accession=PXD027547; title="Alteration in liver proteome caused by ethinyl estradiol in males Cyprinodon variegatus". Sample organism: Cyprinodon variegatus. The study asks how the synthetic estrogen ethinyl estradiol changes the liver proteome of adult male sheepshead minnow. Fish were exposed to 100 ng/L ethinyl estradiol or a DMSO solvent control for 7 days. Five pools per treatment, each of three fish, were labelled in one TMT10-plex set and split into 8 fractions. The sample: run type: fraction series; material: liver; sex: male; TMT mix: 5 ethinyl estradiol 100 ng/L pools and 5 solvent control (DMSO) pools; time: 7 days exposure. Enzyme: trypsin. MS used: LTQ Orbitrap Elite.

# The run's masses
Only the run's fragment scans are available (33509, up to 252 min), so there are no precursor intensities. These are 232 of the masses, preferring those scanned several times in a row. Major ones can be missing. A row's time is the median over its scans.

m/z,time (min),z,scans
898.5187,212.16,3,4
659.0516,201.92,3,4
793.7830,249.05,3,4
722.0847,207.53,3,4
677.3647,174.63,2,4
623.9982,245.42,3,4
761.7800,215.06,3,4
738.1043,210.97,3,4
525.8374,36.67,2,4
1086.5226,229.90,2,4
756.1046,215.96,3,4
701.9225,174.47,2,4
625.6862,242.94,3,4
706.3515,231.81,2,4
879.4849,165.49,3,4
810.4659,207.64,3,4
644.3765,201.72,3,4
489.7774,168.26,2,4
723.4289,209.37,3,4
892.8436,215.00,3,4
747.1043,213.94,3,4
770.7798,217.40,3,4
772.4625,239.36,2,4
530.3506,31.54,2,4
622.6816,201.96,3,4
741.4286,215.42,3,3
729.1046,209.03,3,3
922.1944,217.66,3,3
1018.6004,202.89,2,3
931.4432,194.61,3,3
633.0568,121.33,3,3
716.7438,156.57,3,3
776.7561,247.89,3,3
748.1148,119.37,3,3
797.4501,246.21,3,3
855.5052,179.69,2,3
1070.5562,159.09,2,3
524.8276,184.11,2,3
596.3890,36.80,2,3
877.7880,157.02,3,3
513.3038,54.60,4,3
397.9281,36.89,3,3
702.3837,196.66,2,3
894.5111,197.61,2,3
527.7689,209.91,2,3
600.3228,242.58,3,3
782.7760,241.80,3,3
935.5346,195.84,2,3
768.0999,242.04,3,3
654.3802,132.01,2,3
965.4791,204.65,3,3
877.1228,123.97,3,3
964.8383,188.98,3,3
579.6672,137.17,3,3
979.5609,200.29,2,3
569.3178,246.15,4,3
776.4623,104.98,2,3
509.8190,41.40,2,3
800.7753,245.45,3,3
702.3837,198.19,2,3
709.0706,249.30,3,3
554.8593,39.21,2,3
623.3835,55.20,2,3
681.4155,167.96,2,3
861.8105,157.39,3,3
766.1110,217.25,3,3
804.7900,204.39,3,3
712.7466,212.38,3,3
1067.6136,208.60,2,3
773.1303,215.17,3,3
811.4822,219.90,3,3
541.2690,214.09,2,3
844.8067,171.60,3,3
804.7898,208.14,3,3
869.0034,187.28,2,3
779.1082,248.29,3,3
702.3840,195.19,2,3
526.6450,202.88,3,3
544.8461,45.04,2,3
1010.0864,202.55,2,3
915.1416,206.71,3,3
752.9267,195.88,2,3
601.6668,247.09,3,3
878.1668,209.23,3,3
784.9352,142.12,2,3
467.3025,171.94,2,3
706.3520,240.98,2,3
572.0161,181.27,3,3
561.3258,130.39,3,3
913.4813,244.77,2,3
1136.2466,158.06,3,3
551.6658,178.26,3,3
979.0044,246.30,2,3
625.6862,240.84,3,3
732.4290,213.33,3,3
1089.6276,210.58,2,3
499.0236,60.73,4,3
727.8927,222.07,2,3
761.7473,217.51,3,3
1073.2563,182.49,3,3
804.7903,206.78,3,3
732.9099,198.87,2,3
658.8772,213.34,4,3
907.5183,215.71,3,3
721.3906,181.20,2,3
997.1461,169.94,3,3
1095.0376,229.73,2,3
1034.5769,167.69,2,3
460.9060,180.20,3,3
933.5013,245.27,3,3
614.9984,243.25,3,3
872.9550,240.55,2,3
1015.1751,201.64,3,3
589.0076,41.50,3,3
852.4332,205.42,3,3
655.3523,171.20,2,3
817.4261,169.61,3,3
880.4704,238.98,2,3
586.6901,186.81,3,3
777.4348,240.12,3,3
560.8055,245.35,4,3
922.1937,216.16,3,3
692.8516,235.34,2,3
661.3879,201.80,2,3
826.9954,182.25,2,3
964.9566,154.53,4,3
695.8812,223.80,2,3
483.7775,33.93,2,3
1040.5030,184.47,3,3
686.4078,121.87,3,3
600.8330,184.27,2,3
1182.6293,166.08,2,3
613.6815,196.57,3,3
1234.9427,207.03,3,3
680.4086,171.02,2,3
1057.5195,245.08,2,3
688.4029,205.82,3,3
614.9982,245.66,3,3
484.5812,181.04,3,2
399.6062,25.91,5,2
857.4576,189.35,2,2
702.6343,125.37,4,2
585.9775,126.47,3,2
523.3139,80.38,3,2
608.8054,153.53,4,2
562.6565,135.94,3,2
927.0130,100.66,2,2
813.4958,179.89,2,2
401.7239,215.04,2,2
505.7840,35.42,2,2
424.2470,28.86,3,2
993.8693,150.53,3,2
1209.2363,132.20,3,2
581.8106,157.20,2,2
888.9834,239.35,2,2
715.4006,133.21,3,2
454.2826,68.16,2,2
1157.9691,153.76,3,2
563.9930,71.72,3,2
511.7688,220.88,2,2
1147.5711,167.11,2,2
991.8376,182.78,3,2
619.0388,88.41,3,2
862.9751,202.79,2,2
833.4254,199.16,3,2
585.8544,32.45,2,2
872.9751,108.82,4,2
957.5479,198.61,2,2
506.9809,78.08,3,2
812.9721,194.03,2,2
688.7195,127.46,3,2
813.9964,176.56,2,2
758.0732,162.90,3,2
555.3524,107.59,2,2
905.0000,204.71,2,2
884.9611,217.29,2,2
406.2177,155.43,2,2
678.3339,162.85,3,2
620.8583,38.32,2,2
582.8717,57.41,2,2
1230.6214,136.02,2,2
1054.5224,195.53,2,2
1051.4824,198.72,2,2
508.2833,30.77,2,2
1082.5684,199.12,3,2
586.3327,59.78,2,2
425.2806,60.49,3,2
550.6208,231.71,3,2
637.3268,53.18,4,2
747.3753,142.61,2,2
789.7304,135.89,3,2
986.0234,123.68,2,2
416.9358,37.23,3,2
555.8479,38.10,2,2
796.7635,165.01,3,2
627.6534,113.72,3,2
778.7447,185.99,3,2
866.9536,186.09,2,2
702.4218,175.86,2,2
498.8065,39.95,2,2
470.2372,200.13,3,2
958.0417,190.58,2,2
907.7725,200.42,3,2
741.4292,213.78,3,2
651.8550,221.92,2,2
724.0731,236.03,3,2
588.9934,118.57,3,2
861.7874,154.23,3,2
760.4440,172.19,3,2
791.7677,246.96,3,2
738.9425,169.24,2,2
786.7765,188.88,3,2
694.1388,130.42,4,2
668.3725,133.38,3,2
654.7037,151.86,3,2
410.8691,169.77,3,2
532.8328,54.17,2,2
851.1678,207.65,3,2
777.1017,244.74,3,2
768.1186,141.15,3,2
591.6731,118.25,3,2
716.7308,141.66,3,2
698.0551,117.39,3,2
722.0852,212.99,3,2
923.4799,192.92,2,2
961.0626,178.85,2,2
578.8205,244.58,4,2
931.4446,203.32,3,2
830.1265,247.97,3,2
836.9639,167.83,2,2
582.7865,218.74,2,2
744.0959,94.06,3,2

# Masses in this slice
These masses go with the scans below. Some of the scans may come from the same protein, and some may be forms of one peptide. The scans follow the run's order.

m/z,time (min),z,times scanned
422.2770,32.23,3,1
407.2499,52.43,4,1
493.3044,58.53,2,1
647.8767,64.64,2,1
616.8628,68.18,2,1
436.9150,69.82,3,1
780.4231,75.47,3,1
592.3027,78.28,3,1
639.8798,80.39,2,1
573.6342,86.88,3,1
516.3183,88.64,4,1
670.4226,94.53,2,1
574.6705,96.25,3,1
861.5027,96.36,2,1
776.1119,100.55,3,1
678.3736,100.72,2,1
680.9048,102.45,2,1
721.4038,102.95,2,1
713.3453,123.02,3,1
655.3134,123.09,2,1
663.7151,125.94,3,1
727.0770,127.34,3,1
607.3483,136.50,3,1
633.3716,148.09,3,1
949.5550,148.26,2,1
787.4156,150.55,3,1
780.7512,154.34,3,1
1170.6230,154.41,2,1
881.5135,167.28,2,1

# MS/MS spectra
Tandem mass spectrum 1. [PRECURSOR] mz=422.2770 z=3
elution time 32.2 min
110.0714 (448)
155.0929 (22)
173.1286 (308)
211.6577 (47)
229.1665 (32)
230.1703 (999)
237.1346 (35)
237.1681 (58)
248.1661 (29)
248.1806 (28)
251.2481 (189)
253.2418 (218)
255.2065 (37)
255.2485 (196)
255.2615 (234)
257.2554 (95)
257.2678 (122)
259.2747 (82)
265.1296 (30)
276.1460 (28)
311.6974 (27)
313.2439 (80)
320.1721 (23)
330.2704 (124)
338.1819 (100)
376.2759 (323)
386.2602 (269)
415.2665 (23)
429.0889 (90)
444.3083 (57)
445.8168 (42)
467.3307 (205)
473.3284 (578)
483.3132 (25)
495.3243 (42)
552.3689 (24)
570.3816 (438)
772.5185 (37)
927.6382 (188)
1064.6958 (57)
Peak annotations: [(376.2759, "y1 +K[+229.1629]"), (473.3284, "y2 +P"), (237.1681, "y2^2"), (570.3816, "y3 +P"), (927.6382, "y4 +K[+229.1629]"), (1064.6958, "y5 +H"), (338.1819, "b3 +TVH"), (552.3689, "y3-18"), (320.1721, "b3-18"), (173.1286, "a2"), (237.1346, "internal-VH"), (467.3307, "internal-HK[+229.1629]-28"), (495.3243, "internal-HK[+229.1629]"), (110.0714, "immonium H"), (230.1703, "intact tag")]
Shortlist: {"TVHK[+229.1629]PPK[+229.1629]": "secure"}
Protein: Actinin alpha 4 (A0A3Q2DD20)

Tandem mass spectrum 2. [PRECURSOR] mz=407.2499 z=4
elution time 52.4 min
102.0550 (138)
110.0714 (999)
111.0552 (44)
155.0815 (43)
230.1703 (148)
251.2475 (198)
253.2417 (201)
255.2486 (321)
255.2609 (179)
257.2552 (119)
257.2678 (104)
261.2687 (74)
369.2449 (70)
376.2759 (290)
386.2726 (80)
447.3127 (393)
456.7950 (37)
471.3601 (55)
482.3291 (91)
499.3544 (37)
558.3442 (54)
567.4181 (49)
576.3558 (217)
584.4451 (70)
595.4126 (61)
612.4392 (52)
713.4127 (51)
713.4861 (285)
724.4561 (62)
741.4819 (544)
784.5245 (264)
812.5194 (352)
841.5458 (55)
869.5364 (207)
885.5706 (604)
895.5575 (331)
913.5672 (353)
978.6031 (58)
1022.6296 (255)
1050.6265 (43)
Peak annotations: [(376.2759, "y1 +K[+229.1629]"), (447.3127, "y2 +A"), (576.3558, "y3 +E"), (713.4127, "y4 +H"), (386.2726, "b1 +[+229.1629]-R"), (499.3544, "b2 +L"), (612.4392, "b3 +I"), (741.4819, "b4 +E"), (812.5194, "b5 +A"), (913.5672, "b6 +T"), (1050.6265, "b7 +H"), (558.3442, "y3-18"), (482.3291, "b2-17"), (595.4126, "b3-17"), (724.4561, "b4-17"), (895.5575, "b6-18"), (471.3601, "a2"), (584.4451, "a3"), (713.4861, "a4"), (784.5245, "a5"), (885.5706, "a6"), (1022.6296, "a7"), (102.0550, "immonium E"), (110.0714, "immonium H"), (230.1703, "intact tag")]
Shortlist: {"[+229.1629]-RLIEATHEAK[+229.1629]": "secure"}
Protein: Glyoxylate reductase/hydroxypyruvate reductase (A0A3Q2GP95)

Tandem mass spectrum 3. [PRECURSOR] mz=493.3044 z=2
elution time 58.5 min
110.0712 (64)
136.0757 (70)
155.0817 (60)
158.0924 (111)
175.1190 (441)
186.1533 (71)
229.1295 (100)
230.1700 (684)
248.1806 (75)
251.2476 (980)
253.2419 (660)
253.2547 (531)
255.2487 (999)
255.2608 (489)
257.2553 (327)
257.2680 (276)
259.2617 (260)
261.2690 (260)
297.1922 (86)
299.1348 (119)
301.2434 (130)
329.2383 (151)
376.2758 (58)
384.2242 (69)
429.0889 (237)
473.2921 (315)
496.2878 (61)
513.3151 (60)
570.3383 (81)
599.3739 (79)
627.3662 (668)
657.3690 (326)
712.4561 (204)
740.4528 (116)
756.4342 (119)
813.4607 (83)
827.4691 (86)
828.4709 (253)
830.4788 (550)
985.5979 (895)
Peak annotations: [(175.1190, "y1 +R"), (513.3151, "y5"), (657.3690, "y7 +SG"), (329.2383, "b1 +[+229.1629]-V"), (473.2921, "b3 +SG"), (627.3662, "b5 +PG"), (740.4528, "b6 +I"), (158.0924, "y1-17"), (229.1295, "y2-17"), (496.2878, "y5-17"), (301.2434, "a1"), (599.3739, "a5"), (712.4561, "a6"), (985.5979, "precursor"), (299.1348, "internal-SGPG"), (230.1700, "intact tag")]
Shortlist: {"[+229.1629]-VSGPGIAR": "secure"}
Protein: Calponin-homology (CH) domain-containing protein (A0A3Q2E459)

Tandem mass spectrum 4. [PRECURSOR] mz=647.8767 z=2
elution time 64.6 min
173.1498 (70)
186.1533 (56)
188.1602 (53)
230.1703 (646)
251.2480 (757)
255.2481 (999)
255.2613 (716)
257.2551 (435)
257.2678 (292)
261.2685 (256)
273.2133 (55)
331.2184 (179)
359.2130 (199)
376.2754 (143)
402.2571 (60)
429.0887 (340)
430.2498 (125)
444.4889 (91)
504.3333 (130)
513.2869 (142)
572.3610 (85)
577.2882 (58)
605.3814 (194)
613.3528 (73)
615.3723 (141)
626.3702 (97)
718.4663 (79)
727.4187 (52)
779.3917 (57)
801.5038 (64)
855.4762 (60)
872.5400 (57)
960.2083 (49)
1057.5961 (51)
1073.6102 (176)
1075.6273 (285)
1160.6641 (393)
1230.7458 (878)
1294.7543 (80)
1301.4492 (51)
Peak annotations: [(376.2754, "y1 +K[+229.1629]"), (504.3333, "y2 +Q"), (605.3814, "y3 +T"), (718.4663, "y4 +L"), (359.2130, "b1 +[+229.1629]-E"), (430.2498, "b2 +A"), (577.2882, "b3 +M[+15.9949]"), (801.5038, "y5-64"), (872.5400, "y6-64"), (513.2869, "b3-64"), (626.3702, "b4-64"), (727.4187, "b5-64"), (855.4762, "b6-64"), (331.2184, "a1"), (402.2571, "a2"), (230.1703, "intact tag")]
Shortlist: {"[+229.1629]-EAM[+15.9949]LTQK[+229.1629]": "probable"}
Protein: Actinin alpha 4 (A0A3Q2DD20)

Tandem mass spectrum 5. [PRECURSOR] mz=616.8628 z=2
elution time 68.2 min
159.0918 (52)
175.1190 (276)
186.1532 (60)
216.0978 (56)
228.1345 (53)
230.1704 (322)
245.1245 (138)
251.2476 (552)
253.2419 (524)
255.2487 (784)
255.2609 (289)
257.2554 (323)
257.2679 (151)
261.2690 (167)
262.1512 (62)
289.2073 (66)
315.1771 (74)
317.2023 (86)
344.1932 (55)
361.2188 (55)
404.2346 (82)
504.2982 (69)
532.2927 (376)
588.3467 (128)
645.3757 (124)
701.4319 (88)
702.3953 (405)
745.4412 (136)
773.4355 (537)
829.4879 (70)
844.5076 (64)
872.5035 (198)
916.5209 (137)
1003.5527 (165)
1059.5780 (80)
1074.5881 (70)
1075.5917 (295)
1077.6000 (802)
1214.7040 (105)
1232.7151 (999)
Peak annotations: [(175.1190, "y1 +R"), (262.1512, "y2 +S"), (361.2188, "y3 +V"), (588.3467, "y6 +GAV"), (701.4319, "y7 +I"), (829.4879, "y8 +Q"), (916.5209, "y9 +S"), (317.2023, "b1 +[+229.1629]-S"), (404.2346, "b2 +S"), (532.2927, "b3 +Q"), (645.3757, "b4 +I"), (702.3953, "b5 +G"), (773.4355, "b6 +A"), (872.5035, "b7 +V"), (245.1245, "y2-17"), (344.1932, "y3-17"), (289.2073, "a1"), (504.2982, "a3"), (745.4412, "a6"), (844.5076, "a7"), (1232.7151, "precursor"), (228.1345, "internal-GAV"), (230.1704, "intact tag")]
Shortlist: {"[+229.1629]-SSQIGAVVSR": "secure"}
Protein: pyridoxal 5'-phosphate synthase (A0A3Q2E5P9)

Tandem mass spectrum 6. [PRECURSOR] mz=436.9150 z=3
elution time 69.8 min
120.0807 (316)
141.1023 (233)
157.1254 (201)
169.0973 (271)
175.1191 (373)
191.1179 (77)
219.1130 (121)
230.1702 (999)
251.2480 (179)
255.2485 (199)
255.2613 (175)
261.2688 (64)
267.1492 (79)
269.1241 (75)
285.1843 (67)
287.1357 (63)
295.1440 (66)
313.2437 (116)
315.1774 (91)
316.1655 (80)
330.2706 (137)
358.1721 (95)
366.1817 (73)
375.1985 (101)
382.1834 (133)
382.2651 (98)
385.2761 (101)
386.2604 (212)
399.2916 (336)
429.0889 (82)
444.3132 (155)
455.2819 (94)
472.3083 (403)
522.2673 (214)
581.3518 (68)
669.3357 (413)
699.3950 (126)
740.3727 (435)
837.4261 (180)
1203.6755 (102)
Peak annotations: [(175.1191, "y1 +R"), (375.1985, "y3 +AE"), (522.2673, "y4 +F"), (669.3357, "y5 +F"), (740.3727, "y6 +A"), (837.4261, "y7 +P"), (472.3083, "b2 +NK[+229.1629]"), (285.1843, "b3^2 +P"), (287.1357, "y2-17"), (358.1721, "y3-17"), (455.2819, "b2-17"), (444.3132, "a2"), (316.1655, "internal-PAF"), (366.1817, "internal-AFF"), (120.0807, "immonium F"), (230.1702, "intact tag")]
Shortlist: {"NK[+229.1629]PAFFAER": "secure"}
Protein: Annexin (A0A3Q2DIX8)

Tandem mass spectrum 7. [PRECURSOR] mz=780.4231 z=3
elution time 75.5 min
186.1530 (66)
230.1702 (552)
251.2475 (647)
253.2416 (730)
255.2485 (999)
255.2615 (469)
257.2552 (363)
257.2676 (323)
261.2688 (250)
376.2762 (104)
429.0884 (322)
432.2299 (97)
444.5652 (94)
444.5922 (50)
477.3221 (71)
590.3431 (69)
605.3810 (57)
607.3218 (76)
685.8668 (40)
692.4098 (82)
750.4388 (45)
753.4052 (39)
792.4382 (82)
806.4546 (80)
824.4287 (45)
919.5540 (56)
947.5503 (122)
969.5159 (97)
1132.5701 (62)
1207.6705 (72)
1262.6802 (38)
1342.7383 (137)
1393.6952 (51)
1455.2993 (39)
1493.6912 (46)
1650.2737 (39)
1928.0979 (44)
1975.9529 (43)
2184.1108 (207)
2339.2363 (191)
Peak annotations: [(376.2762, "y1 +K[+229.1629]"), (477.3221, "y2 +T"), (605.3810, "y3 +Q"), (692.4098, "y4 +S"), (806.4546, "y5 +N"), (969.5159, "y6 +Y"), (1132.5701, "y7 +Y"), (432.2299, "b2 +[+229.1629]-SD"), (947.5503, "b5 +TGK[+229.1629]"), (1207.6705, "b7 +PY"), (685.8668, "b8^2 +Y"), (824.4287, "b10^2 +YN"), (919.5540, "a5"), (2339.2363, "precursor"), (230.1702, "intact tag")]
Shortlist: {"[+229.1629]-SDTGK[+229.1629]PYYYNSQTK[+229.1629]": "probable"}
Protein: Pre-mRNA-processing factor 40 homolog A (A0A3Q2CDR4)

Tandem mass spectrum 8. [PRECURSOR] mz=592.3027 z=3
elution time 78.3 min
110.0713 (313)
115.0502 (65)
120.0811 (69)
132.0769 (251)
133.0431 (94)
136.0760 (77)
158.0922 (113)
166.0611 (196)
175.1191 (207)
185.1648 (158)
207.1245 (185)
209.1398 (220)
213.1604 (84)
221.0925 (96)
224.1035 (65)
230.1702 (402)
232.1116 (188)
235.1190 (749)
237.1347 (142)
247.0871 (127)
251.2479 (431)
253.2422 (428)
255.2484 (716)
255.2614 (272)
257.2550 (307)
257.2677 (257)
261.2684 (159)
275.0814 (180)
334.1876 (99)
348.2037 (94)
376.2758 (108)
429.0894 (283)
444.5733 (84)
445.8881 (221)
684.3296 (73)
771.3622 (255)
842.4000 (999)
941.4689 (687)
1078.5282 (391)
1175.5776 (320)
Peak annotations: [(175.1191, "y1 +R"), (684.3296, "y6"), (771.3622, "y7 +S"), (842.4000, "y8 +A"), (941.4689, "y9 +V"), (1078.5282, "y10 +H"), (1175.5776, "y11 +P"), (275.0814, "b2 +NC[+57.0215]"), (158.0922, "y1-17"), (247.0871, "a2"), (334.1876, "internal-PHV"), (348.2037, "internal-LPH"), (110.0713, "immonium H"), (133.0431, "immonium C(cam)"), (136.0760, "immonium Y")]
Shortlist: {"NC[+57.0215]VILPHVASASYSTR": "secure"}
Protein: Glyoxylate reductase/hydroxypyruvate reductase (A0A3Q2GP95)

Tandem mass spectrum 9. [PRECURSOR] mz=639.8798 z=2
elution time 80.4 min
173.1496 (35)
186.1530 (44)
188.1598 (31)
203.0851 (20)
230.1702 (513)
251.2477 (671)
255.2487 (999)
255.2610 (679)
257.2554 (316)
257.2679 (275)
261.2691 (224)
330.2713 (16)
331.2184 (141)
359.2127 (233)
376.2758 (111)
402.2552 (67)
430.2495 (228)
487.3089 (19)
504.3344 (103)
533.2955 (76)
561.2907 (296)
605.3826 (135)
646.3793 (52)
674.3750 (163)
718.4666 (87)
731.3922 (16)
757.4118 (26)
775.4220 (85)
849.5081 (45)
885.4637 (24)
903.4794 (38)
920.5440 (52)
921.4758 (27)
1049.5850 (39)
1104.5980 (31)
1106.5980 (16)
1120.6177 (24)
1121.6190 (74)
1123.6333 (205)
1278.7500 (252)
Relative to scan 4, this peptide measures about 15.99 Da lighter. The peaks in common include that scan's b1, b2, y1, y2, y3 and y4. Moved by the same mass: scan 4's b3 to 561.2907.
Peak annotations: [(376.2758, "y1 +K[+229.1629]"), (504.3344, "y2 +Q"), (605.3826, "y3 +T"), (718.4666, "y4 +L"), (849.5081, "y5 +M"), (920.5440, "y6 +A"), (359.2127, "b1 +[+229.1629]-E"), (430.2495, "b2 +A"), (561.2907, "b3 +M"), (674.3750, "b4 +L"), (775.4220, "b5 +T"), (903.4794, "b6 +Q"), (487.3089, "y2-17"), (757.4118, "b5-18"), (885.4637, "b6-18"), (331.2184, "a1"), (402.2552, "a2"), (533.2955, "a3"), (646.3793, "a4"), (1278.7500, "precursor"), (230.1702, "intact tag")]
Shortlist: {"[+229.1629]-EAMLTQK[+229.1629]": "secure"}
Protein: Actinin alpha 4 (A0A3Q2DD20)

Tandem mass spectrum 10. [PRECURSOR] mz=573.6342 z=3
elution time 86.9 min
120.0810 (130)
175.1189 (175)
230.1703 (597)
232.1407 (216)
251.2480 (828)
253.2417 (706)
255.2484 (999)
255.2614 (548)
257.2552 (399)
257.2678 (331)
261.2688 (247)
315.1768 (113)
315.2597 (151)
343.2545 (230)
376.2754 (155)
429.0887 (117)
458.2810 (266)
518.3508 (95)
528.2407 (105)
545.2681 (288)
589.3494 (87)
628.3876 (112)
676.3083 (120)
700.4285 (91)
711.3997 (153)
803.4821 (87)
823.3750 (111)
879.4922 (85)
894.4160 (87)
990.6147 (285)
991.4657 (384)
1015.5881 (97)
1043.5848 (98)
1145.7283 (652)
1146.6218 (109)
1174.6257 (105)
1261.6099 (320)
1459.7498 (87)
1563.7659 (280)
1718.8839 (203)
Peak annotations: [(175.1189, "y1 +R"), (232.1407, "y2 +G"), (545.2681, "y5 +PSE"), (676.3083, "y6 +M"), (823.3750, "y7 +F"), (894.4160, "y8 +A"), (991.4657, "y9 +P"), (1261.6099, "y11 +NR"), (343.2545, "b1 +[+229.1629]-L"), (458.2810, "b2 +N[+0.9840]"), (1043.5848, "b7"), (1174.6257, "b8 +M"), (528.2407, "y5-17"), (711.3997, "b4-17"), (879.4922, "b6-17"), (315.2597, "a1"), (1015.5881, "a7"), (1146.6218, "a8"), (1718.8839, "precursor"), (120.0810, "immonium F"), (230.1703, "intact tag")]
Shortlist: {"[+229.1629]-LN[+0.9840]NRPAFMPSEGR": "secure"}
Protein: Actinin alpha 4 (A0A3Q2DD20)

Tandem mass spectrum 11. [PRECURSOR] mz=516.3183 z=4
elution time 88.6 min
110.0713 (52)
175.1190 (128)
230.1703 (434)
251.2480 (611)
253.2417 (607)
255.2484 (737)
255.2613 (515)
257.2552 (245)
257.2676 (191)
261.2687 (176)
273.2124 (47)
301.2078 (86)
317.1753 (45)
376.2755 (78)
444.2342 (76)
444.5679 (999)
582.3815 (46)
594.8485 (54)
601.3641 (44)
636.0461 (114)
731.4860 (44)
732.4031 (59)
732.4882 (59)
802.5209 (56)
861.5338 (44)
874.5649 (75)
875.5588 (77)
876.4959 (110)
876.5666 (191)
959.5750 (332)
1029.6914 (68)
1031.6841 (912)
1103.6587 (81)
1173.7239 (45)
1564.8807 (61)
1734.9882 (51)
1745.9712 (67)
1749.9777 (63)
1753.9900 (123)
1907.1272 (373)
Peak annotations: [(175.1190, "y1 +R"), (732.4882, "y4 +SIK[+229.1629]"), (861.5338, "y5 +E"), (1103.6587, "y7 +IE"), (959.5750, "b5"), (601.3641, "b7^2 +IE"), (230.1703, "intact tag")]
Shortlist: {"[+229.1629]-ISGK[+229.1629]DIEESIK[+229.1629]R": "probable"}
Protein: Annexin (A0A3Q2DIX8)

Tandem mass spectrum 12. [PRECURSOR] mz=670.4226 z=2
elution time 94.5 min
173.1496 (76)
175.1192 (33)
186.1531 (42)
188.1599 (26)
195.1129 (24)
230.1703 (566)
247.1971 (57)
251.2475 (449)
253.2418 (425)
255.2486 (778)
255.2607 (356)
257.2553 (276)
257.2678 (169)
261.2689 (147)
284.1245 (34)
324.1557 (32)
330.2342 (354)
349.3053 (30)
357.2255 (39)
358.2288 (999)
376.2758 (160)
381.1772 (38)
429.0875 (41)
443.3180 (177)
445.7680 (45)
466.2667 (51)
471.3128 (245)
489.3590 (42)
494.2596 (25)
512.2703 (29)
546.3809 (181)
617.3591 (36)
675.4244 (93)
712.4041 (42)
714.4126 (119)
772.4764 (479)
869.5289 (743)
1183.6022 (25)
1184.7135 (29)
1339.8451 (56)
Peak annotations: [(376.2758, "y1 +K[+229.1629]"), (489.3590, "y2 +L"), (546.3809, "y3 +G"), (675.4244, "y4 +E"), (772.4764, "y5 +P"), (869.5289, "y6 +P"), (358.2288, "b1 +[+229.1629]-Q"), (471.3128, "b2 +I"), (330.2342, "a1"), (443.3180, "a2"), (195.1129, "internal-PP"), (284.1245, "internal-PEG"), (324.1557, "internal-PPE"), (381.1772, "internal-PPEG"), (494.2596, "internal-PPEGL"), (230.1703, "intact tag")]
Shortlist: {"[+229.1629]-QIPPEGLK[+229.1629]": "secure"}
Protein: Glyoxylate reductase/hydroxypyruvate reductase (A0A3Q2GP95)

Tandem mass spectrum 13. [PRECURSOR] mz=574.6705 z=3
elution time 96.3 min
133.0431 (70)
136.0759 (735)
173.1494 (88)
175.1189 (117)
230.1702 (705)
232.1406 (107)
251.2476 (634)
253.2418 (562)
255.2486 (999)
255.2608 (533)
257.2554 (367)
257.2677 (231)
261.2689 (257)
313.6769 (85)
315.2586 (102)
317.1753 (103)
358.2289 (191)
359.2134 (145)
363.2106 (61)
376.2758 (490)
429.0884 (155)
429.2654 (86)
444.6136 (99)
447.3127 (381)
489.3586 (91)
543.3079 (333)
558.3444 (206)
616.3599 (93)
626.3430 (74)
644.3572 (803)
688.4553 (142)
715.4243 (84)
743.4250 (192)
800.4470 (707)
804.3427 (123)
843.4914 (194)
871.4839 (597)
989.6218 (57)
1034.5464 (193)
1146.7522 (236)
Peak annotations: [(376.2758, "y1 +K[+229.1629]"), (447.3127, "y2 +A"), (688.4553, "y4 +IQ"), (358.2289, "b1 +[+229.1629]-Q"), (429.2654, "b2 +A"), (543.3079, "b3 +N"), (644.3572, "b4 +T"), (743.4250, "b5 +V"), (800.4470, "b6 +G"), (871.4839, "b7 +A"), (1034.5464, "b8 +Y"), (558.3444, "y3-17"), (626.3430, "b4-18"), (616.3599, "a4"), (843.4914, "a7"), (136.0759, "immonium Y"), (230.1702, "intact tag")]
Shortlist: {"[+229.1629]-QANTVGAYIQAK[+229.1629]": "secure"}
Protein: Actinin alpha 4 (A0A3Q2DD20)

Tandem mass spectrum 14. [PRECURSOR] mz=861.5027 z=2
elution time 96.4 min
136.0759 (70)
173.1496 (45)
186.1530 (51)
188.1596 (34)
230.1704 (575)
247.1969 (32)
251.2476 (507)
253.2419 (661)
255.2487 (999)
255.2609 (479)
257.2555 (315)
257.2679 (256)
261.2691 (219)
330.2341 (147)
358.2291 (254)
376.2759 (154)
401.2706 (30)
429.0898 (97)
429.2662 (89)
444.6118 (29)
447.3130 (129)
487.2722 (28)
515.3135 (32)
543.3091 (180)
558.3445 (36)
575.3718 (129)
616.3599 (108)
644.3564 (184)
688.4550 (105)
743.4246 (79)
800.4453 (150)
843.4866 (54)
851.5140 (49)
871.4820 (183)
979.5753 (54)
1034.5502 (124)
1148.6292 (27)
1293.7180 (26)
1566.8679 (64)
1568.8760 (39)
Same neutral mass as scan 13, at another charge and at about the same time. The peaks in common include that scan's b4, b5, b6, b7, b8, y1, y2 and y4.
Peak annotations: [(376.2759, "y1 +K[+229.1629]"), (447.3130, "y2 +A"), (575.3718, "y3 +Q"), (688.4550, "y4 +I"), (851.5140, "y5 +Y"), (979.5753, "y7 +GA"), (358.2291, "b1 +[+229.1629]-Q"), (429.2662, "b2 +A"), (543.3091, "b3 +N"), (644.3564, "b4 +T"), (743.4246, "b5 +V"), (800.4453, "b6 +G"), (871.4820, "b7 +A"), (1034.5502, "b8 +Y"), (558.3445, "y3-17"), (330.2341, "a1"), (401.2706, "a2"), (515.3135, "a3"), (616.3599, "a4"), (843.4866, "a7"), (136.0759, "immonium Y"), (230.1704, "intact tag")]
Shortlist: {"[+229.1629]-QANTVGAYIQAK[+229.1629]": "secure"}
Protein: Actinin alpha 4 (A0A3Q2DD20)

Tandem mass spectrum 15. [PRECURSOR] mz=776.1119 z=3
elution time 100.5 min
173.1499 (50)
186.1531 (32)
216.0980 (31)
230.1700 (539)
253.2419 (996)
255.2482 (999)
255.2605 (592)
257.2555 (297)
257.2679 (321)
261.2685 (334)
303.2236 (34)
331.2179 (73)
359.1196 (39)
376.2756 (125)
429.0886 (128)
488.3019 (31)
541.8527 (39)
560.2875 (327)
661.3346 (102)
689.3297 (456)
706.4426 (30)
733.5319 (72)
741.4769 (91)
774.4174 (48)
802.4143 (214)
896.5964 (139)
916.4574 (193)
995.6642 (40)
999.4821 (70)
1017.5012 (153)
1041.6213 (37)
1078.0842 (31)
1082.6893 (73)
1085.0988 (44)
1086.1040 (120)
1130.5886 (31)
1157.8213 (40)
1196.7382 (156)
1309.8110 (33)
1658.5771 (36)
Peak annotations: [(376.2756, "y1 +K[+229.1629]"), (733.5319, "y2 +K[+229.1629]"), (896.5964, "y3 +Y"), (995.6642, "y4 +V"), (1082.6893, "y5 +S"), (541.8527, "y5^2"), (1196.7382, "y6 +N"), (331.2179, "b1 +[+229.1629]-T"), (560.2875, "b3 +ND"), (689.3297, "b4 +E"), (802.4143, "b5 +I"), (916.4574, "b6 +N"), (1017.5012, "b7 +T"), (1130.5886, "b8 +I"), (303.2236, "a1"), (661.3346, "a4"), (774.4174, "a5"), (359.1196, "internal-NDE"), (230.1700, "intact tag")]
Shortlist: {"[+229.1629]-TNDEINTINSVYK[+229.1629]K[+229.1629]": "secure"}
Protein: Annexin (A0A3Q2DIX8)

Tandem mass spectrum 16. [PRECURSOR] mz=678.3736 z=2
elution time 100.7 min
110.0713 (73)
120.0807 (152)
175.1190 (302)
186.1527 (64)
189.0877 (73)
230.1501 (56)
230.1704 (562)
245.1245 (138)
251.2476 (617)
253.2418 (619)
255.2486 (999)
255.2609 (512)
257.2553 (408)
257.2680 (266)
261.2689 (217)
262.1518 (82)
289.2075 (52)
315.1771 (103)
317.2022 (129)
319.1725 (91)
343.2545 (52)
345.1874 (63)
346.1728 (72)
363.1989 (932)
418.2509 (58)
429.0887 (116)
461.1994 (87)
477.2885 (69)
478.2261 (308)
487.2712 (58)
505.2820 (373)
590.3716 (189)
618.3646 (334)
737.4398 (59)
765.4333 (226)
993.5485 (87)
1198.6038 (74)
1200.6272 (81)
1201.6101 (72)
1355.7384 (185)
Peak annotations: [(175.1190, "y1 +R"), (262.1518, "y2 +S"), (363.1989, "y3 +T"), (478.2261, "y4 +N[+0.9840]"), (317.2022, "b1 +[+229.1629]-S"), (418.2509, "b2 +T"), (505.2820, "b3 +S"), (618.3646, "b4 +I"), (765.4333, "b5 +F"), (993.5485, "b7 +IN[+0.9840]"), (245.1245, "y2-17"), (345.1874, "y3-18"), (346.1728, "y3-17"), (461.1994, "y4-17"), (487.2712, "b3-18"), (289.2075, "a1"), (477.2885, "a3"), (590.3716, "a4"), (737.4398, "a5"), (1355.7384, "precursor"), (120.0807, "immonium F"), (230.1704, "intact tag")]
Shortlist: {"[+229.1629]-STSIFIN[+0.9840]TSR": "secure"}
Protein: Glyoxylate reductase/hydroxypyruvate reductase (A0A3Q2GP95)

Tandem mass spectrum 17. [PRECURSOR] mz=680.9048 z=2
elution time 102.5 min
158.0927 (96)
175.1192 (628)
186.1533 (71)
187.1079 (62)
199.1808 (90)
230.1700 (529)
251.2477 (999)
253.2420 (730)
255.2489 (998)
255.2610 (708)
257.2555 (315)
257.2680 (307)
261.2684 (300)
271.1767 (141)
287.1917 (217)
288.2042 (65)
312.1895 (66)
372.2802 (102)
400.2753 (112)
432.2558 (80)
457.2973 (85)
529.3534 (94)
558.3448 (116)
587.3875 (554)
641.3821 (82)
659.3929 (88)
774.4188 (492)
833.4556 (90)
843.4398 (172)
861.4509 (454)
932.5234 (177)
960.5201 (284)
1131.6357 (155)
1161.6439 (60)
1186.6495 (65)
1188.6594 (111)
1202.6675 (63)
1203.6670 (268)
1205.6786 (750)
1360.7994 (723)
Peak annotations: [(175.1192, "y1 +R"), (288.2042, "y2 +I"), (587.3875, "y5 +SVL"), (287.1917, "b1 +[+229.1629]-G"), (400.2753, "b2 +L"), (457.2973, "b3 +G"), (558.3448, "b4 +T"), (659.3929, "b5 +T"), (774.4188, "b6 +D"), (861.4509, "b7 +S"), (960.5201, "b8 +V"), (158.0927, "y1-17"), (271.1767, "y2-17"), (641.3821, "b5-18"), (843.4398, "b7-18"), (372.2802, "a2"), (833.4556, "a7"), (932.5234, "a8"), (1360.7994, "precursor"), (230.1700, "intact tag")]
Shortlist: {"[+229.1629]-GLGTTDSVLIR": "secure"}
Protein: Annexin (A0A3Q2DIX8)

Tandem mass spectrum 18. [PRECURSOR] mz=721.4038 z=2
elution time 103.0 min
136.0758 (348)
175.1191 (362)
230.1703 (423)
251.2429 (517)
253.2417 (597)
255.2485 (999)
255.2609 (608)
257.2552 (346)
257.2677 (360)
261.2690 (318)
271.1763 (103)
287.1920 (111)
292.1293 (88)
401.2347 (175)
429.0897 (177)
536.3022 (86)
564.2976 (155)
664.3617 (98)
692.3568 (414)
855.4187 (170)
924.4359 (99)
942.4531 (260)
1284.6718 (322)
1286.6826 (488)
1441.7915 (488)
Peak annotations: [(175.1191, "y1 +R"), (287.1920, "b1 +[+229.1629]-G"), (401.2347, "b2 +N"), (564.2976, "b3 +Y"), (692.3568, "b4 +Q"), (855.4187, "b5 +Y"), (942.4531, "b6 +S"), (271.1763, "y2-17"), (924.4359, "b6-18"), (536.3022, "a3"), (664.3617, "a4"), (1441.7915, "precursor"), (136.0758, "immonium Y"), (230.1703, "intact tag")]
Shortlist: {"[+229.1629]-GNYQYSVILR": "secure"}
Protein: SEC63 homolog, protein translocation regulator (A0A3Q2DEI2)

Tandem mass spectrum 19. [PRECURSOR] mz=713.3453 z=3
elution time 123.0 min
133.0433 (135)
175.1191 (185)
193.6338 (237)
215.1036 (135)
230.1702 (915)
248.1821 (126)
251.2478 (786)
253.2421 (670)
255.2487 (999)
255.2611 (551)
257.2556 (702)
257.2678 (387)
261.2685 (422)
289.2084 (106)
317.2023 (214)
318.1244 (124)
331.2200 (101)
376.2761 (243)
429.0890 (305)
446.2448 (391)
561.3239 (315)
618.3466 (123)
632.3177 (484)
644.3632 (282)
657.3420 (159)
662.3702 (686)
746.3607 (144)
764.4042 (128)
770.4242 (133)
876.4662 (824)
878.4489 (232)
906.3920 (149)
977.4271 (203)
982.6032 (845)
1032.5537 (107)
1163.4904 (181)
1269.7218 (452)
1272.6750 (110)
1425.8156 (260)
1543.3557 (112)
Peak annotations: [(175.1191, "y1 +R"), (632.3177, "y5"), (746.3607, "y6 +N"), (906.3920, "y7 +C[+57.0215]"), (977.4271, "y8 +A"), (1163.4904, "y10 +GE"), (317.2023, "b1 +[+229.1629]-S"), (561.3239, "b3 +PF"), (662.3702, "b4 +T"), (876.4662, "b6 +VD"), (1032.5537, "b8 +VG"), (318.1244, "y2-17"), (644.3632, "b4-18"), (289.2084, "a1"), (133.0433, "immonium C(cam)"), (230.1702, "intact tag")]
Shortlist: {"[+229.1629]-SPFTVDVGEAC[+57.0215]NPSLC[+57.0215]R": "secure"}
Protein: Calponin-homology (CH) domain-containing protein (A0A3Q2E459)

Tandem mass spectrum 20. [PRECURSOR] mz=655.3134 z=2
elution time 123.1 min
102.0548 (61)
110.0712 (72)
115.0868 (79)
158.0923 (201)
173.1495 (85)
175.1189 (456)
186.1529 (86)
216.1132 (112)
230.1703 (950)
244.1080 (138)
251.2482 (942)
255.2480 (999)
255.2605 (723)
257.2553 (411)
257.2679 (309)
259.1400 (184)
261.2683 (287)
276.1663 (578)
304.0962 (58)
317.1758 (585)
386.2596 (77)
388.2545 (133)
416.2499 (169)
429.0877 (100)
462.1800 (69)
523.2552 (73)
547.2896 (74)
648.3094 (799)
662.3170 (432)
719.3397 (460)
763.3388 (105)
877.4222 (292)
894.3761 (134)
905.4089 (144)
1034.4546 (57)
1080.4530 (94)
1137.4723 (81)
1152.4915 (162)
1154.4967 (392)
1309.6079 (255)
Peak annotations: [(175.1189, "y1 +R"), (276.1663, "y2 +T"), (648.3094, "y5 +GWE"), (763.3388, "y6 +D"), (894.3761, "y7 +M"), (416.2499, "b1 +[+229.1629]-W"), (547.2896, "b2 +M"), (662.3170, "b3 +D"), (719.3397, "b4 +G"), (905.4089, "b5 +W"), (1034.4546, "b6 +E"), (158.0923, "y1-17"), (259.1400, "y2-17"), (388.2545, "a1"), (877.4222, "a5"), (304.0962, "internal-MDG"), (102.0548, "immonium E"), (230.1703, "intact tag")]
Shortlist: {"[+229.1629]-WMDGWETR": "secure"}
Protein: Allantoate amidinohydrolase (A0A3Q2G6C7)

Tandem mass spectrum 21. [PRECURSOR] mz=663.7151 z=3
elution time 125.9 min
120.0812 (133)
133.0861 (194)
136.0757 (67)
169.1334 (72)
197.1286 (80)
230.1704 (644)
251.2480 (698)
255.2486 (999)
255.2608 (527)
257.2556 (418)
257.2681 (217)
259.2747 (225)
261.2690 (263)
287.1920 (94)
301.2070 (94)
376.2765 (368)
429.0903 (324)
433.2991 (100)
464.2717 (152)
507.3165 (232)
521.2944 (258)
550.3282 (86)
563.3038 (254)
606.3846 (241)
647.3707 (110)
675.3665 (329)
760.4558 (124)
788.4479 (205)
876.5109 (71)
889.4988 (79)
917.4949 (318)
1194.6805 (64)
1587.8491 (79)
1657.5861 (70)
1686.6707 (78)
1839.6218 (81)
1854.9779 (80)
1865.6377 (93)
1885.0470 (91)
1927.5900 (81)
Peak annotations: [(376.2765, "y1 +K[+229.1629]"), (507.3165, "y2 +M"), (606.3846, "y3 +V"), (876.5109, "y6 +GNV"), (301.2070, "b1 +[+229.1629]-A"), (464.2717, "b2 +Y"), (521.2944, "b3 +G"), (675.3665, "b5 +PG"), (788.4479, "b6 +I"), (917.4949, "b7 +E"), (647.3707, "a5"), (760.4558, "a6"), (889.4988, "a7"), (136.0757, "immonium Y"), (230.1704, "intact tag")]
Shortlist: {"[+229.1629]-AYGPGIEPVGNVVMK[+229.1629]": "secure"}
Protein: Calponin-homology (CH) domain-containing protein (A0A3Q2E459)

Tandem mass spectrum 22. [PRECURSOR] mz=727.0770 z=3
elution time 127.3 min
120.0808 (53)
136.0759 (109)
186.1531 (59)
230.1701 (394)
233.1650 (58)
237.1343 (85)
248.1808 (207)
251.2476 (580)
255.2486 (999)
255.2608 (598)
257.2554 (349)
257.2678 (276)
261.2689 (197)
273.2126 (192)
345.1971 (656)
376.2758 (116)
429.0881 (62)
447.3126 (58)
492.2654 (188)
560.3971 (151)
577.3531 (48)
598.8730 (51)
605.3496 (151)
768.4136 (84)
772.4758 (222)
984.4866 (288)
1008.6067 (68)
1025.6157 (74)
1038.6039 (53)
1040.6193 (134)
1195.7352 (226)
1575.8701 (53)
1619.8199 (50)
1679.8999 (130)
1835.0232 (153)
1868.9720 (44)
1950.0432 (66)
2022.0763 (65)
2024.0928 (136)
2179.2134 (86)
Peak annotations: [(376.2758, "y1 +K[+229.1629]"), (447.3126, "y2 +A"), (560.3971, "y3 +L"), (772.4758, "y5 +PD"), (1195.7352, "y9"), (1835.0232, "y14"), (345.1971, "b1 +[+229.1629]-N[+0.9840]"), (492.2654, "b2 +F"), (605.3496, "b3 +I"), (768.4136, "b4 +Y"), (984.4866, "b6 +TD"), (1619.8199, "b12"), (1008.6067, "y7-17"), (577.3531, "a3"), (2179.2134, "precursor"), (120.0808, "immonium F"), (136.0759, "immonium Y"), (230.1701, "intact tag")]
Shortlist: {"[+229.1629]-N[+0.9840]FIYTDVAPRPDLAK[+229.1629]": "secure"}
Protein: Glyoxylate reductase/hydroxypyruvate reductase (A0A3Q2GP95)

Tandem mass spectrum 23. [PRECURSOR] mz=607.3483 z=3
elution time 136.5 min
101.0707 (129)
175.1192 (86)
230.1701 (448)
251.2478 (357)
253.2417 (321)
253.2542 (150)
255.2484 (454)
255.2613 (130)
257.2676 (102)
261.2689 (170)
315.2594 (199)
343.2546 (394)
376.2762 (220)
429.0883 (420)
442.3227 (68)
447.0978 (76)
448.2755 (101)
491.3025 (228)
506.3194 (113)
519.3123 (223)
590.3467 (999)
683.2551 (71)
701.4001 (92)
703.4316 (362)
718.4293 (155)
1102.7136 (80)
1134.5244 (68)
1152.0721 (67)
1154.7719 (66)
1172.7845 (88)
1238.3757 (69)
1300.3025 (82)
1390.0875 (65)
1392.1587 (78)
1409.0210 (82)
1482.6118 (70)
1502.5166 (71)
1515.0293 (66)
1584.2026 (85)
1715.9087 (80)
Peak annotations: [(376.2762, "y1 +K[+229.1629]"), (491.3025, "y2 +D"), (718.4293, "y4 +QV"), (448.2755, "b2 +[+229.1629]-FA"), (519.3123, "b3 +A"), (590.3467, "b4 +A"), (703.4316, "b5 +L"), (701.4001, "y4-17"), (101.0707, "immonium Q"), (230.1701, "intact tag")]
Shortlist: {"[+229.1629]-FAAALQEAAQVDK[+229.1629]": "secure"}
Protein: Fatty acid amide hydrolase 2b (A0A3Q2D1K6)

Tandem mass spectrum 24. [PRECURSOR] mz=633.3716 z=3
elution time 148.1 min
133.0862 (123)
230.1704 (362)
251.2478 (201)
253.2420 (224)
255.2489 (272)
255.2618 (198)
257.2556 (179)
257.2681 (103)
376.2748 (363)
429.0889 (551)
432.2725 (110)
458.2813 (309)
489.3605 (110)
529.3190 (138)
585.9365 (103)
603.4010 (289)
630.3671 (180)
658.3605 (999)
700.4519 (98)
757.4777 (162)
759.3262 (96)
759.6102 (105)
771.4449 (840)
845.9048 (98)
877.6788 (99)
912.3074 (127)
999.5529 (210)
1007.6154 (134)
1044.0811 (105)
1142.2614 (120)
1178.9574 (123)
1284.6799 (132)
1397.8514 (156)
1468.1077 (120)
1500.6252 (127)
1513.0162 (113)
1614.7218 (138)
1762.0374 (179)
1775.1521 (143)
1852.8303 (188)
Peak annotations: [(376.2748, "y1 +K[+229.1629]"), (489.3605, "y2 +L"), (603.4010, "y3 +N"), (700.4519, "y4 +P"), (757.4777, "y5 +G"), (458.2813, "b2 +[+229.1629]-ID"), (529.3190, "b3 +A"), (658.3605, "b4 +E"), (771.4449, "b5 +L"), (999.5529, "b7 +LD"), (630.3671, "a4"), (230.1704, "intact tag")]
Shortlist: {"[+229.1629]-IDAELLDAAGPNLK[+229.1629]": "secure"}
Protein: Glyoxylate reductase/hydroxypyruvate reductase (A0A3Q2GP95)

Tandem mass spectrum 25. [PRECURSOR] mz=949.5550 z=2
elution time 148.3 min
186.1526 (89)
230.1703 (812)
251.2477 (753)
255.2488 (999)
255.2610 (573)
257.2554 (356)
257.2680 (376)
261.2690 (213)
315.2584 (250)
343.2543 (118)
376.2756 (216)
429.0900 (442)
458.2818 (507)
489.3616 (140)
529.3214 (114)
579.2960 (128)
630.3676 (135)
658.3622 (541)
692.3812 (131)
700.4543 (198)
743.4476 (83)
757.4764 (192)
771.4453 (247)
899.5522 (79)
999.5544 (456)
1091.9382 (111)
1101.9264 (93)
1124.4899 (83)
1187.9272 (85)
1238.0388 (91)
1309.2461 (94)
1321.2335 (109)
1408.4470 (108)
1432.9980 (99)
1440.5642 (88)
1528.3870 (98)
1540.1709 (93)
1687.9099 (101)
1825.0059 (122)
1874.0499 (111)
The same neutral mass as scan 24, in a different charge state and at about the same time. Shared peaks include that scan's b3, b4, b5, b7, y1, y2, y4 and y5.
Peak annotations: [(376.2756, "y1 +K[+229.1629]"), (489.3616, "y2 +L"), (700.4543, "y4 +PN"), (757.4764, "y5 +G"), (899.5522, "y7 +AA"), (343.2543, "b1 +[+229.1629]-I"), (458.2818, "b2 +D"), (529.3214, "b3 +A"), (658.3622, "b4 +E"), (771.4453, "b5 +L"), (999.5544, "b7 +LD"), (315.2584, "a1"), (630.3676, "a4"), (743.4476, "a5"), (230.1703, "intact tag")]
Shortlist: {"[+229.1629]-IDAELLDAAGPNLK[+229.1629]": "secure"}
Protein: Glyoxylate reductase/hydroxypyruvate reductase (A0A3Q2GP95)

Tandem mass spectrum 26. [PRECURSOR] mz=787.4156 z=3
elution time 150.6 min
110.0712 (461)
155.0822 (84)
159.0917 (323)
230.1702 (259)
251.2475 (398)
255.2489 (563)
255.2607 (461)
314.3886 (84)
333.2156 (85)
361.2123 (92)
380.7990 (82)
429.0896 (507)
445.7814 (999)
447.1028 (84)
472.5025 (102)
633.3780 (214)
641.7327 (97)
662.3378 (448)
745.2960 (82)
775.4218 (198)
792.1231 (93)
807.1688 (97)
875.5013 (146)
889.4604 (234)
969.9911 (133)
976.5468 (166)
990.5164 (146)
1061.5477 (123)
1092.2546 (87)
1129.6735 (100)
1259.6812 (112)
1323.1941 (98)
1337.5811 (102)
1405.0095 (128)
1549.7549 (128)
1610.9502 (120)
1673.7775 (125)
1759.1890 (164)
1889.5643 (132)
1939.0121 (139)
Peak annotations: [(633.3780, "y4"), (875.5013, "y6 +LE"), (976.5468, "y7 +T"), (361.2123, "b1 +[+229.1629]-M"), (662.3378, "b4 +VSD"), (775.4218, "b5 +I"), (889.4604, "b6 +N"), (990.5164, "b7 +T"), (1061.5477, "b8 +A"), (333.2156, "a1"), (110.0712, "immonium H"), (159.0917, "immonium W"), (230.1702, "intact tag")]
Shortlist: {"[+229.1629]-MVSDINTAWHTLEGAEK[+229.1629]": "secure"}
Protein: Actinin alpha 4 (A0A3Q2DD20)

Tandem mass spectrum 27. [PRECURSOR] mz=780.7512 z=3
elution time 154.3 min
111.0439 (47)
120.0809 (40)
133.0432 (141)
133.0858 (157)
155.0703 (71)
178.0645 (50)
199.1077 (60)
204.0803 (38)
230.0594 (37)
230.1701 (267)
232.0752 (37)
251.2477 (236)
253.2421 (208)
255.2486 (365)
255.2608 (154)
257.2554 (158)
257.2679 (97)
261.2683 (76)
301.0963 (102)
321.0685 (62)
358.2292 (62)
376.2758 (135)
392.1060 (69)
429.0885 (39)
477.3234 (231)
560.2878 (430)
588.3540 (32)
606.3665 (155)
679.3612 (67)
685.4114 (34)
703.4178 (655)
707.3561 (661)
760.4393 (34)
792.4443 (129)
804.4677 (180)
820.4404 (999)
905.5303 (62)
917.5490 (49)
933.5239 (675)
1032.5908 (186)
Peak annotations: [(376.2758, "y1 +K[+229.1629]"), (477.3234, "y2 +T"), (606.3665, "y3 +E"), (703.4178, "y4 +P"), (804.4677, "y5 +T"), (917.5490, "y6 +L"), (358.2292, "b1 +[+229.1629]-Q"), (560.2878, "b3 +SD"), (707.3561, "b4 +F"), (820.4404, "b5 +L"), (933.5239, "b6 +L"), (1032.5908, "b7 +V"), (588.3540, "y3-18"), (685.4114, "y4-18"), (679.3612, "a4"), (792.4443, "a5"), (905.5303, "a6"), (199.1077, "internal-TP"), (204.0803, "internal-C[+57.0215]A-28"), (232.0752, "internal-C[+57.0215]A"), (321.0685, "internal-C[+57.0215]C[+57.0215]"), (392.1060, "internal-C[+57.0215]C[+57.0215]A"), (120.0809, "immonium F"), (133.0432, "immonium C(cam)"), (230.1701, "intact tag")]
Shortlist: {"[+229.1629]-QSDFLLVC[+57.0215]C[+57.0215]ALTPETK[+229.1629]": "secure"}
Protein: Glyoxylate reductase/hydroxypyruvate reductase (A0A3Q2GP95)

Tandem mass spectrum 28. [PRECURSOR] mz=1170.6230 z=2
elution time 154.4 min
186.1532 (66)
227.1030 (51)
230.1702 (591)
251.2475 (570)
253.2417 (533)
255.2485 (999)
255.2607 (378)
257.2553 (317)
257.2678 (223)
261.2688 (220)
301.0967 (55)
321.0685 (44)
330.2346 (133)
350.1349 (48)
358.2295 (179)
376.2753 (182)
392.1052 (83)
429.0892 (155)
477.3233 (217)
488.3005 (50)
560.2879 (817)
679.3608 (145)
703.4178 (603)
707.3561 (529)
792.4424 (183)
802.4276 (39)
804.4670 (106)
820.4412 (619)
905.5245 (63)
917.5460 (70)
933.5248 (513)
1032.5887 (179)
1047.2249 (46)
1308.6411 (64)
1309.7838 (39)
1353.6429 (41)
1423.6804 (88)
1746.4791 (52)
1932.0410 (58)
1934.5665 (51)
Same neutral mass as scan 27, at another charge and at about the same time. Recurring here: scan 27's b5, b6, b7, y1, y2, y4, y5 and y6.
Peak annotations: [(376.2753, "y1 +K[+229.1629]"), (477.3233, "y2 +T"), (703.4178, "y4 +PE"), (804.4670, "y5 +T"), (917.5460, "y6 +L"), (1308.6411, "y9 +C[+57.0215]C[+57.0215]A"), (358.2295, "b1 +[+229.1629]-Q"), (560.2879, "b3 +SD"), (707.3561, "b4 +F"), (820.4412, "b5 +L"), (933.5248, "b6 +L"), (1032.5887, "b7 +V"), (1423.6804, "b10 +C[+57.0215]C[+57.0215]A"), (802.4276, "b5-18"), (330.2346, "a1"), (679.3608, "a4"), (792.4424, "a5"), (905.5245, "a6"), (227.1030, "internal-PE"), (321.0685, "internal-C[+57.0215]C[+57.0215]"), (350.1349, "internal-SDF"), (392.1052, "internal-C[+57.0215]C[+57.0215]A"), (230.1702, "intact tag")]
Shortlist: {"[+229.1629]-QSDFLLVC[+57.0215]C[+57.0215]ALTPETK[+229.1629]": "secure"}
Protein: Glyoxylate reductase/hydroxypyruvate reductase (A0A3Q2GP95)

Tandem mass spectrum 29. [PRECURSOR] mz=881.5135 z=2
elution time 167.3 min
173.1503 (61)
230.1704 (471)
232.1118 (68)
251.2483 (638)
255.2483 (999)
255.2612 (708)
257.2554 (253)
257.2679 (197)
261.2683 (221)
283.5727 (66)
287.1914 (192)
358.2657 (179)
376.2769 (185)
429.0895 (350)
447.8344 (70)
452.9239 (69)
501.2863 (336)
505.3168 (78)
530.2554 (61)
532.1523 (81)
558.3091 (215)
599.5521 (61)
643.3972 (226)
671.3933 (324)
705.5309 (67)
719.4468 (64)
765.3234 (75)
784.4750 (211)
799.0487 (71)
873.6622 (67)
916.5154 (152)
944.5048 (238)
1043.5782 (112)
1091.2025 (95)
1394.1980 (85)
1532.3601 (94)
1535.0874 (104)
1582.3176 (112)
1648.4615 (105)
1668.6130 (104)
Peak annotations: [(376.2769, "y1 +K[+229.1629]"), (505.3168, "y2 +E"), (719.4468, "y4 +LT"), (287.1914, "b1 +[+229.1629]-G"), (501.2863, "b3 +VD"), (558.3091, "b4 +G"), (671.3933, "b5 +L"), (784.4750, "b6 +L"), (944.5048, "b7 +C[+57.0215]"), (1043.5782, "b8 +V"), (358.2657, "a2"), (643.3972, "a5"), (916.5154, "a7"), (230.1704, "intact tag")]
Shortlist: {"[+229.1629]-GVDGLLC[+57.0215]VLTEK[+229.1629]": "secure"}
Protein: Glyoxylate reductase/hydroxypyruvate reductase (A0A3Q2GP95)

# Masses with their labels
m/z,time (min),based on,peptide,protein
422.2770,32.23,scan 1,TVHK[+229.1629]PPK[+229.1629],Actinin alpha 4 (A0A3Q2DD20)
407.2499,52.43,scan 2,[+229.1629]-RLIEATHEAK[+229.1629],Glyoxylate reductase/hydroxypyruvate reductase (A0A3Q2GP95)
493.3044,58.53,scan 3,[+229.1629]-VSGPGIAR,Calponin-homology (CH) domain-containing protein (A0A3Q2E459)
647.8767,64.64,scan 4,[+229.1629]-EAM[+15.9949]LTQK[+229.1629],Actinin alpha 4 (A0A3Q2DD20)
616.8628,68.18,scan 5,[+229.1629]-SSQIGAVVSR,pyridoxal 5'-phosphate synthase (A0A3Q2E5P9)
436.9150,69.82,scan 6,NK[+229.1629]PAFFAER,Annexin (A0A3Q2DIX8)
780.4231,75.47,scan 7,[+229.1629]-SDTGK[+229.1629]PYYYNSQTK[+229.1629],Pre-mRNA-processing factor 40 homolog A (A0A3Q2CDR4)
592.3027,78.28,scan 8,NC[+57.0215]VILPHVASASYSTR,Glyoxylate reductase/hydroxypyruvate reductase (A0A3Q2GP95)
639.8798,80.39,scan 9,[+229.1629]-EAMLTQK[+229.1629],Actinin alpha 4 (A0A3Q2DD20)
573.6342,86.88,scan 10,[+229.1629]-LN[+0.9840]NRPAFMPSEGR,Actinin alpha 4 (A0A3Q2DD20)
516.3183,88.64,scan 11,[+229.1629]-ISGK[+229.1629]DIEESIK[+229.1629]R,Annexin (A0A3Q2DIX8)
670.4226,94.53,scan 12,[+229.1629]-QIPPEGLK[+229.1629],Glyoxylate reductase/hydroxypyruvate reductase (A0A3Q2GP95)
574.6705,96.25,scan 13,[+229.1629]-QANTVGAYIQAK[+229.1629],Actinin alpha 4 (A0A3Q2DD20)
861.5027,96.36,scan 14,[+229.1629]-QANTVGAYIQAK[+229.1629],Actinin alpha 4 (A0A3Q2DD20)
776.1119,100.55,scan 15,[+229.1629]-TNDEINTINSVYK[+229.1629]K[+229.1629],Annexin (A0A3Q2DIX8)
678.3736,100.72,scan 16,[+229.1629]-STSIFIN[+0.9840]TSR,Glyoxylate reductase/hydroxypyruvate reductase (A0A3Q2GP95)
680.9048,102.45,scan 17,[+229.1629]-GLGTTDSVLIR,Annexin (A0A3Q2DIX8)
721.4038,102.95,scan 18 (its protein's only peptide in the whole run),[+229.1629]-GNYQYSVILR,"SEC63 homolog, protein translocation regulator (A0A3Q2DEI2) (rests on one peptide)"
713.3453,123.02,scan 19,[+229.1629]-SPFTVDVGEAC[+57.0215]NPSLC[+57.0215]R,Calponin-homology (CH) domain-containing protein (A0A3Q2E459)
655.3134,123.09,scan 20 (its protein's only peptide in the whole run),[+229.1629]-WMDGWETR,Allantoate amidinohydrolase (A0A3Q2G6C7) (rests on one peptide)
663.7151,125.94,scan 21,[+229.1629]-AYGPGIEPVGNVVMK[+229.1629],Calponin-homology (CH) domain-containing protein (A0A3Q2E459)
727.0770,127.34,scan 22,[+229.1629]-N[+0.9840]FIYTDVAPRPDLAK[+229.1629],Glyoxylate reductase/hydroxypyruvate reductase (A0A3Q2GP95)
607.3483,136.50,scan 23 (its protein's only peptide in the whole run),[+229.1629]-FAAALQEAAQVDK[+229.1629],Fatty acid amide hydrolase 2b (A0A3Q2D1K6) (rests on one peptide)
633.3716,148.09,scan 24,[+229.1629]-IDAELLDAAGPNLK[+229.1629],Glyoxylate reductase/hydroxypyruvate reductase (A0A3Q2GP95)
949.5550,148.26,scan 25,[+229.1629]-IDAELLDAAGPNLK[+229.1629],Glyoxylate reductase/hydroxypyruvate reductase (A0A3Q2GP95)
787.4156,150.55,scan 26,[+229.1629]-MVSDINTAWHTLEGAEK[+229.1629],Actinin alpha 4 (A0A3Q2DD20)
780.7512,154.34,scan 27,[+229.1629]-QSDFLLVC[+57.0215]C[+57.0215]ALTPETK[+229.1629],Glyoxylate reductase/hydroxypyruvate reductase (A0A3Q2GP95)
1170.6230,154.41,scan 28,[+229.1629]-QSDFLLVC[+57.0215]C[+57.0215]ALTPETK[+229.1629],Glyoxylate reductase/hydroxypyruvate reductase (A0A3Q2GP95)
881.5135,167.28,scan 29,[+229.1629]-GVDGLLC[+57.0215]VLTEK[+229.1629],Glyoxylate reductase/hydroxypyruvate reductase (A0A3Q2GP95)

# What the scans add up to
- Scans 1, 4, 9, 10, 13, 14 and 26: 5 peptides of Actinin alpha 4 (A0A3Q2DD20). These scans cover residues 327-333, 353-382, 420-426 and 644-655 of its 898 residues.
- Scans 2, 8, 12, 16, 22, 24, 25, 27, 28 and 29: 8 peptides of Glyoxylate reductase/hydroxypyruvate reductase (A0A3Q2GP95). These scans cover residues 43-50, 81-106, 155-164, 209-223, 238-253, 266-275 and 317-332 of its 358 residues.
- Scans 3, 19 and 21: 3 peptides of Calponin-homology (CH) domain-containing protein (A0A3Q2E459). These scans cover residues 117-131, 299-315 and 607-614 of its 1686 residues.
- Scans 6, 11, 15 and 17: 4 peptides of Annexin (A0A3Q2DIX8). These scans cover residues 119-132, 217-228, 247-255 and 262-272 of its 320 residues.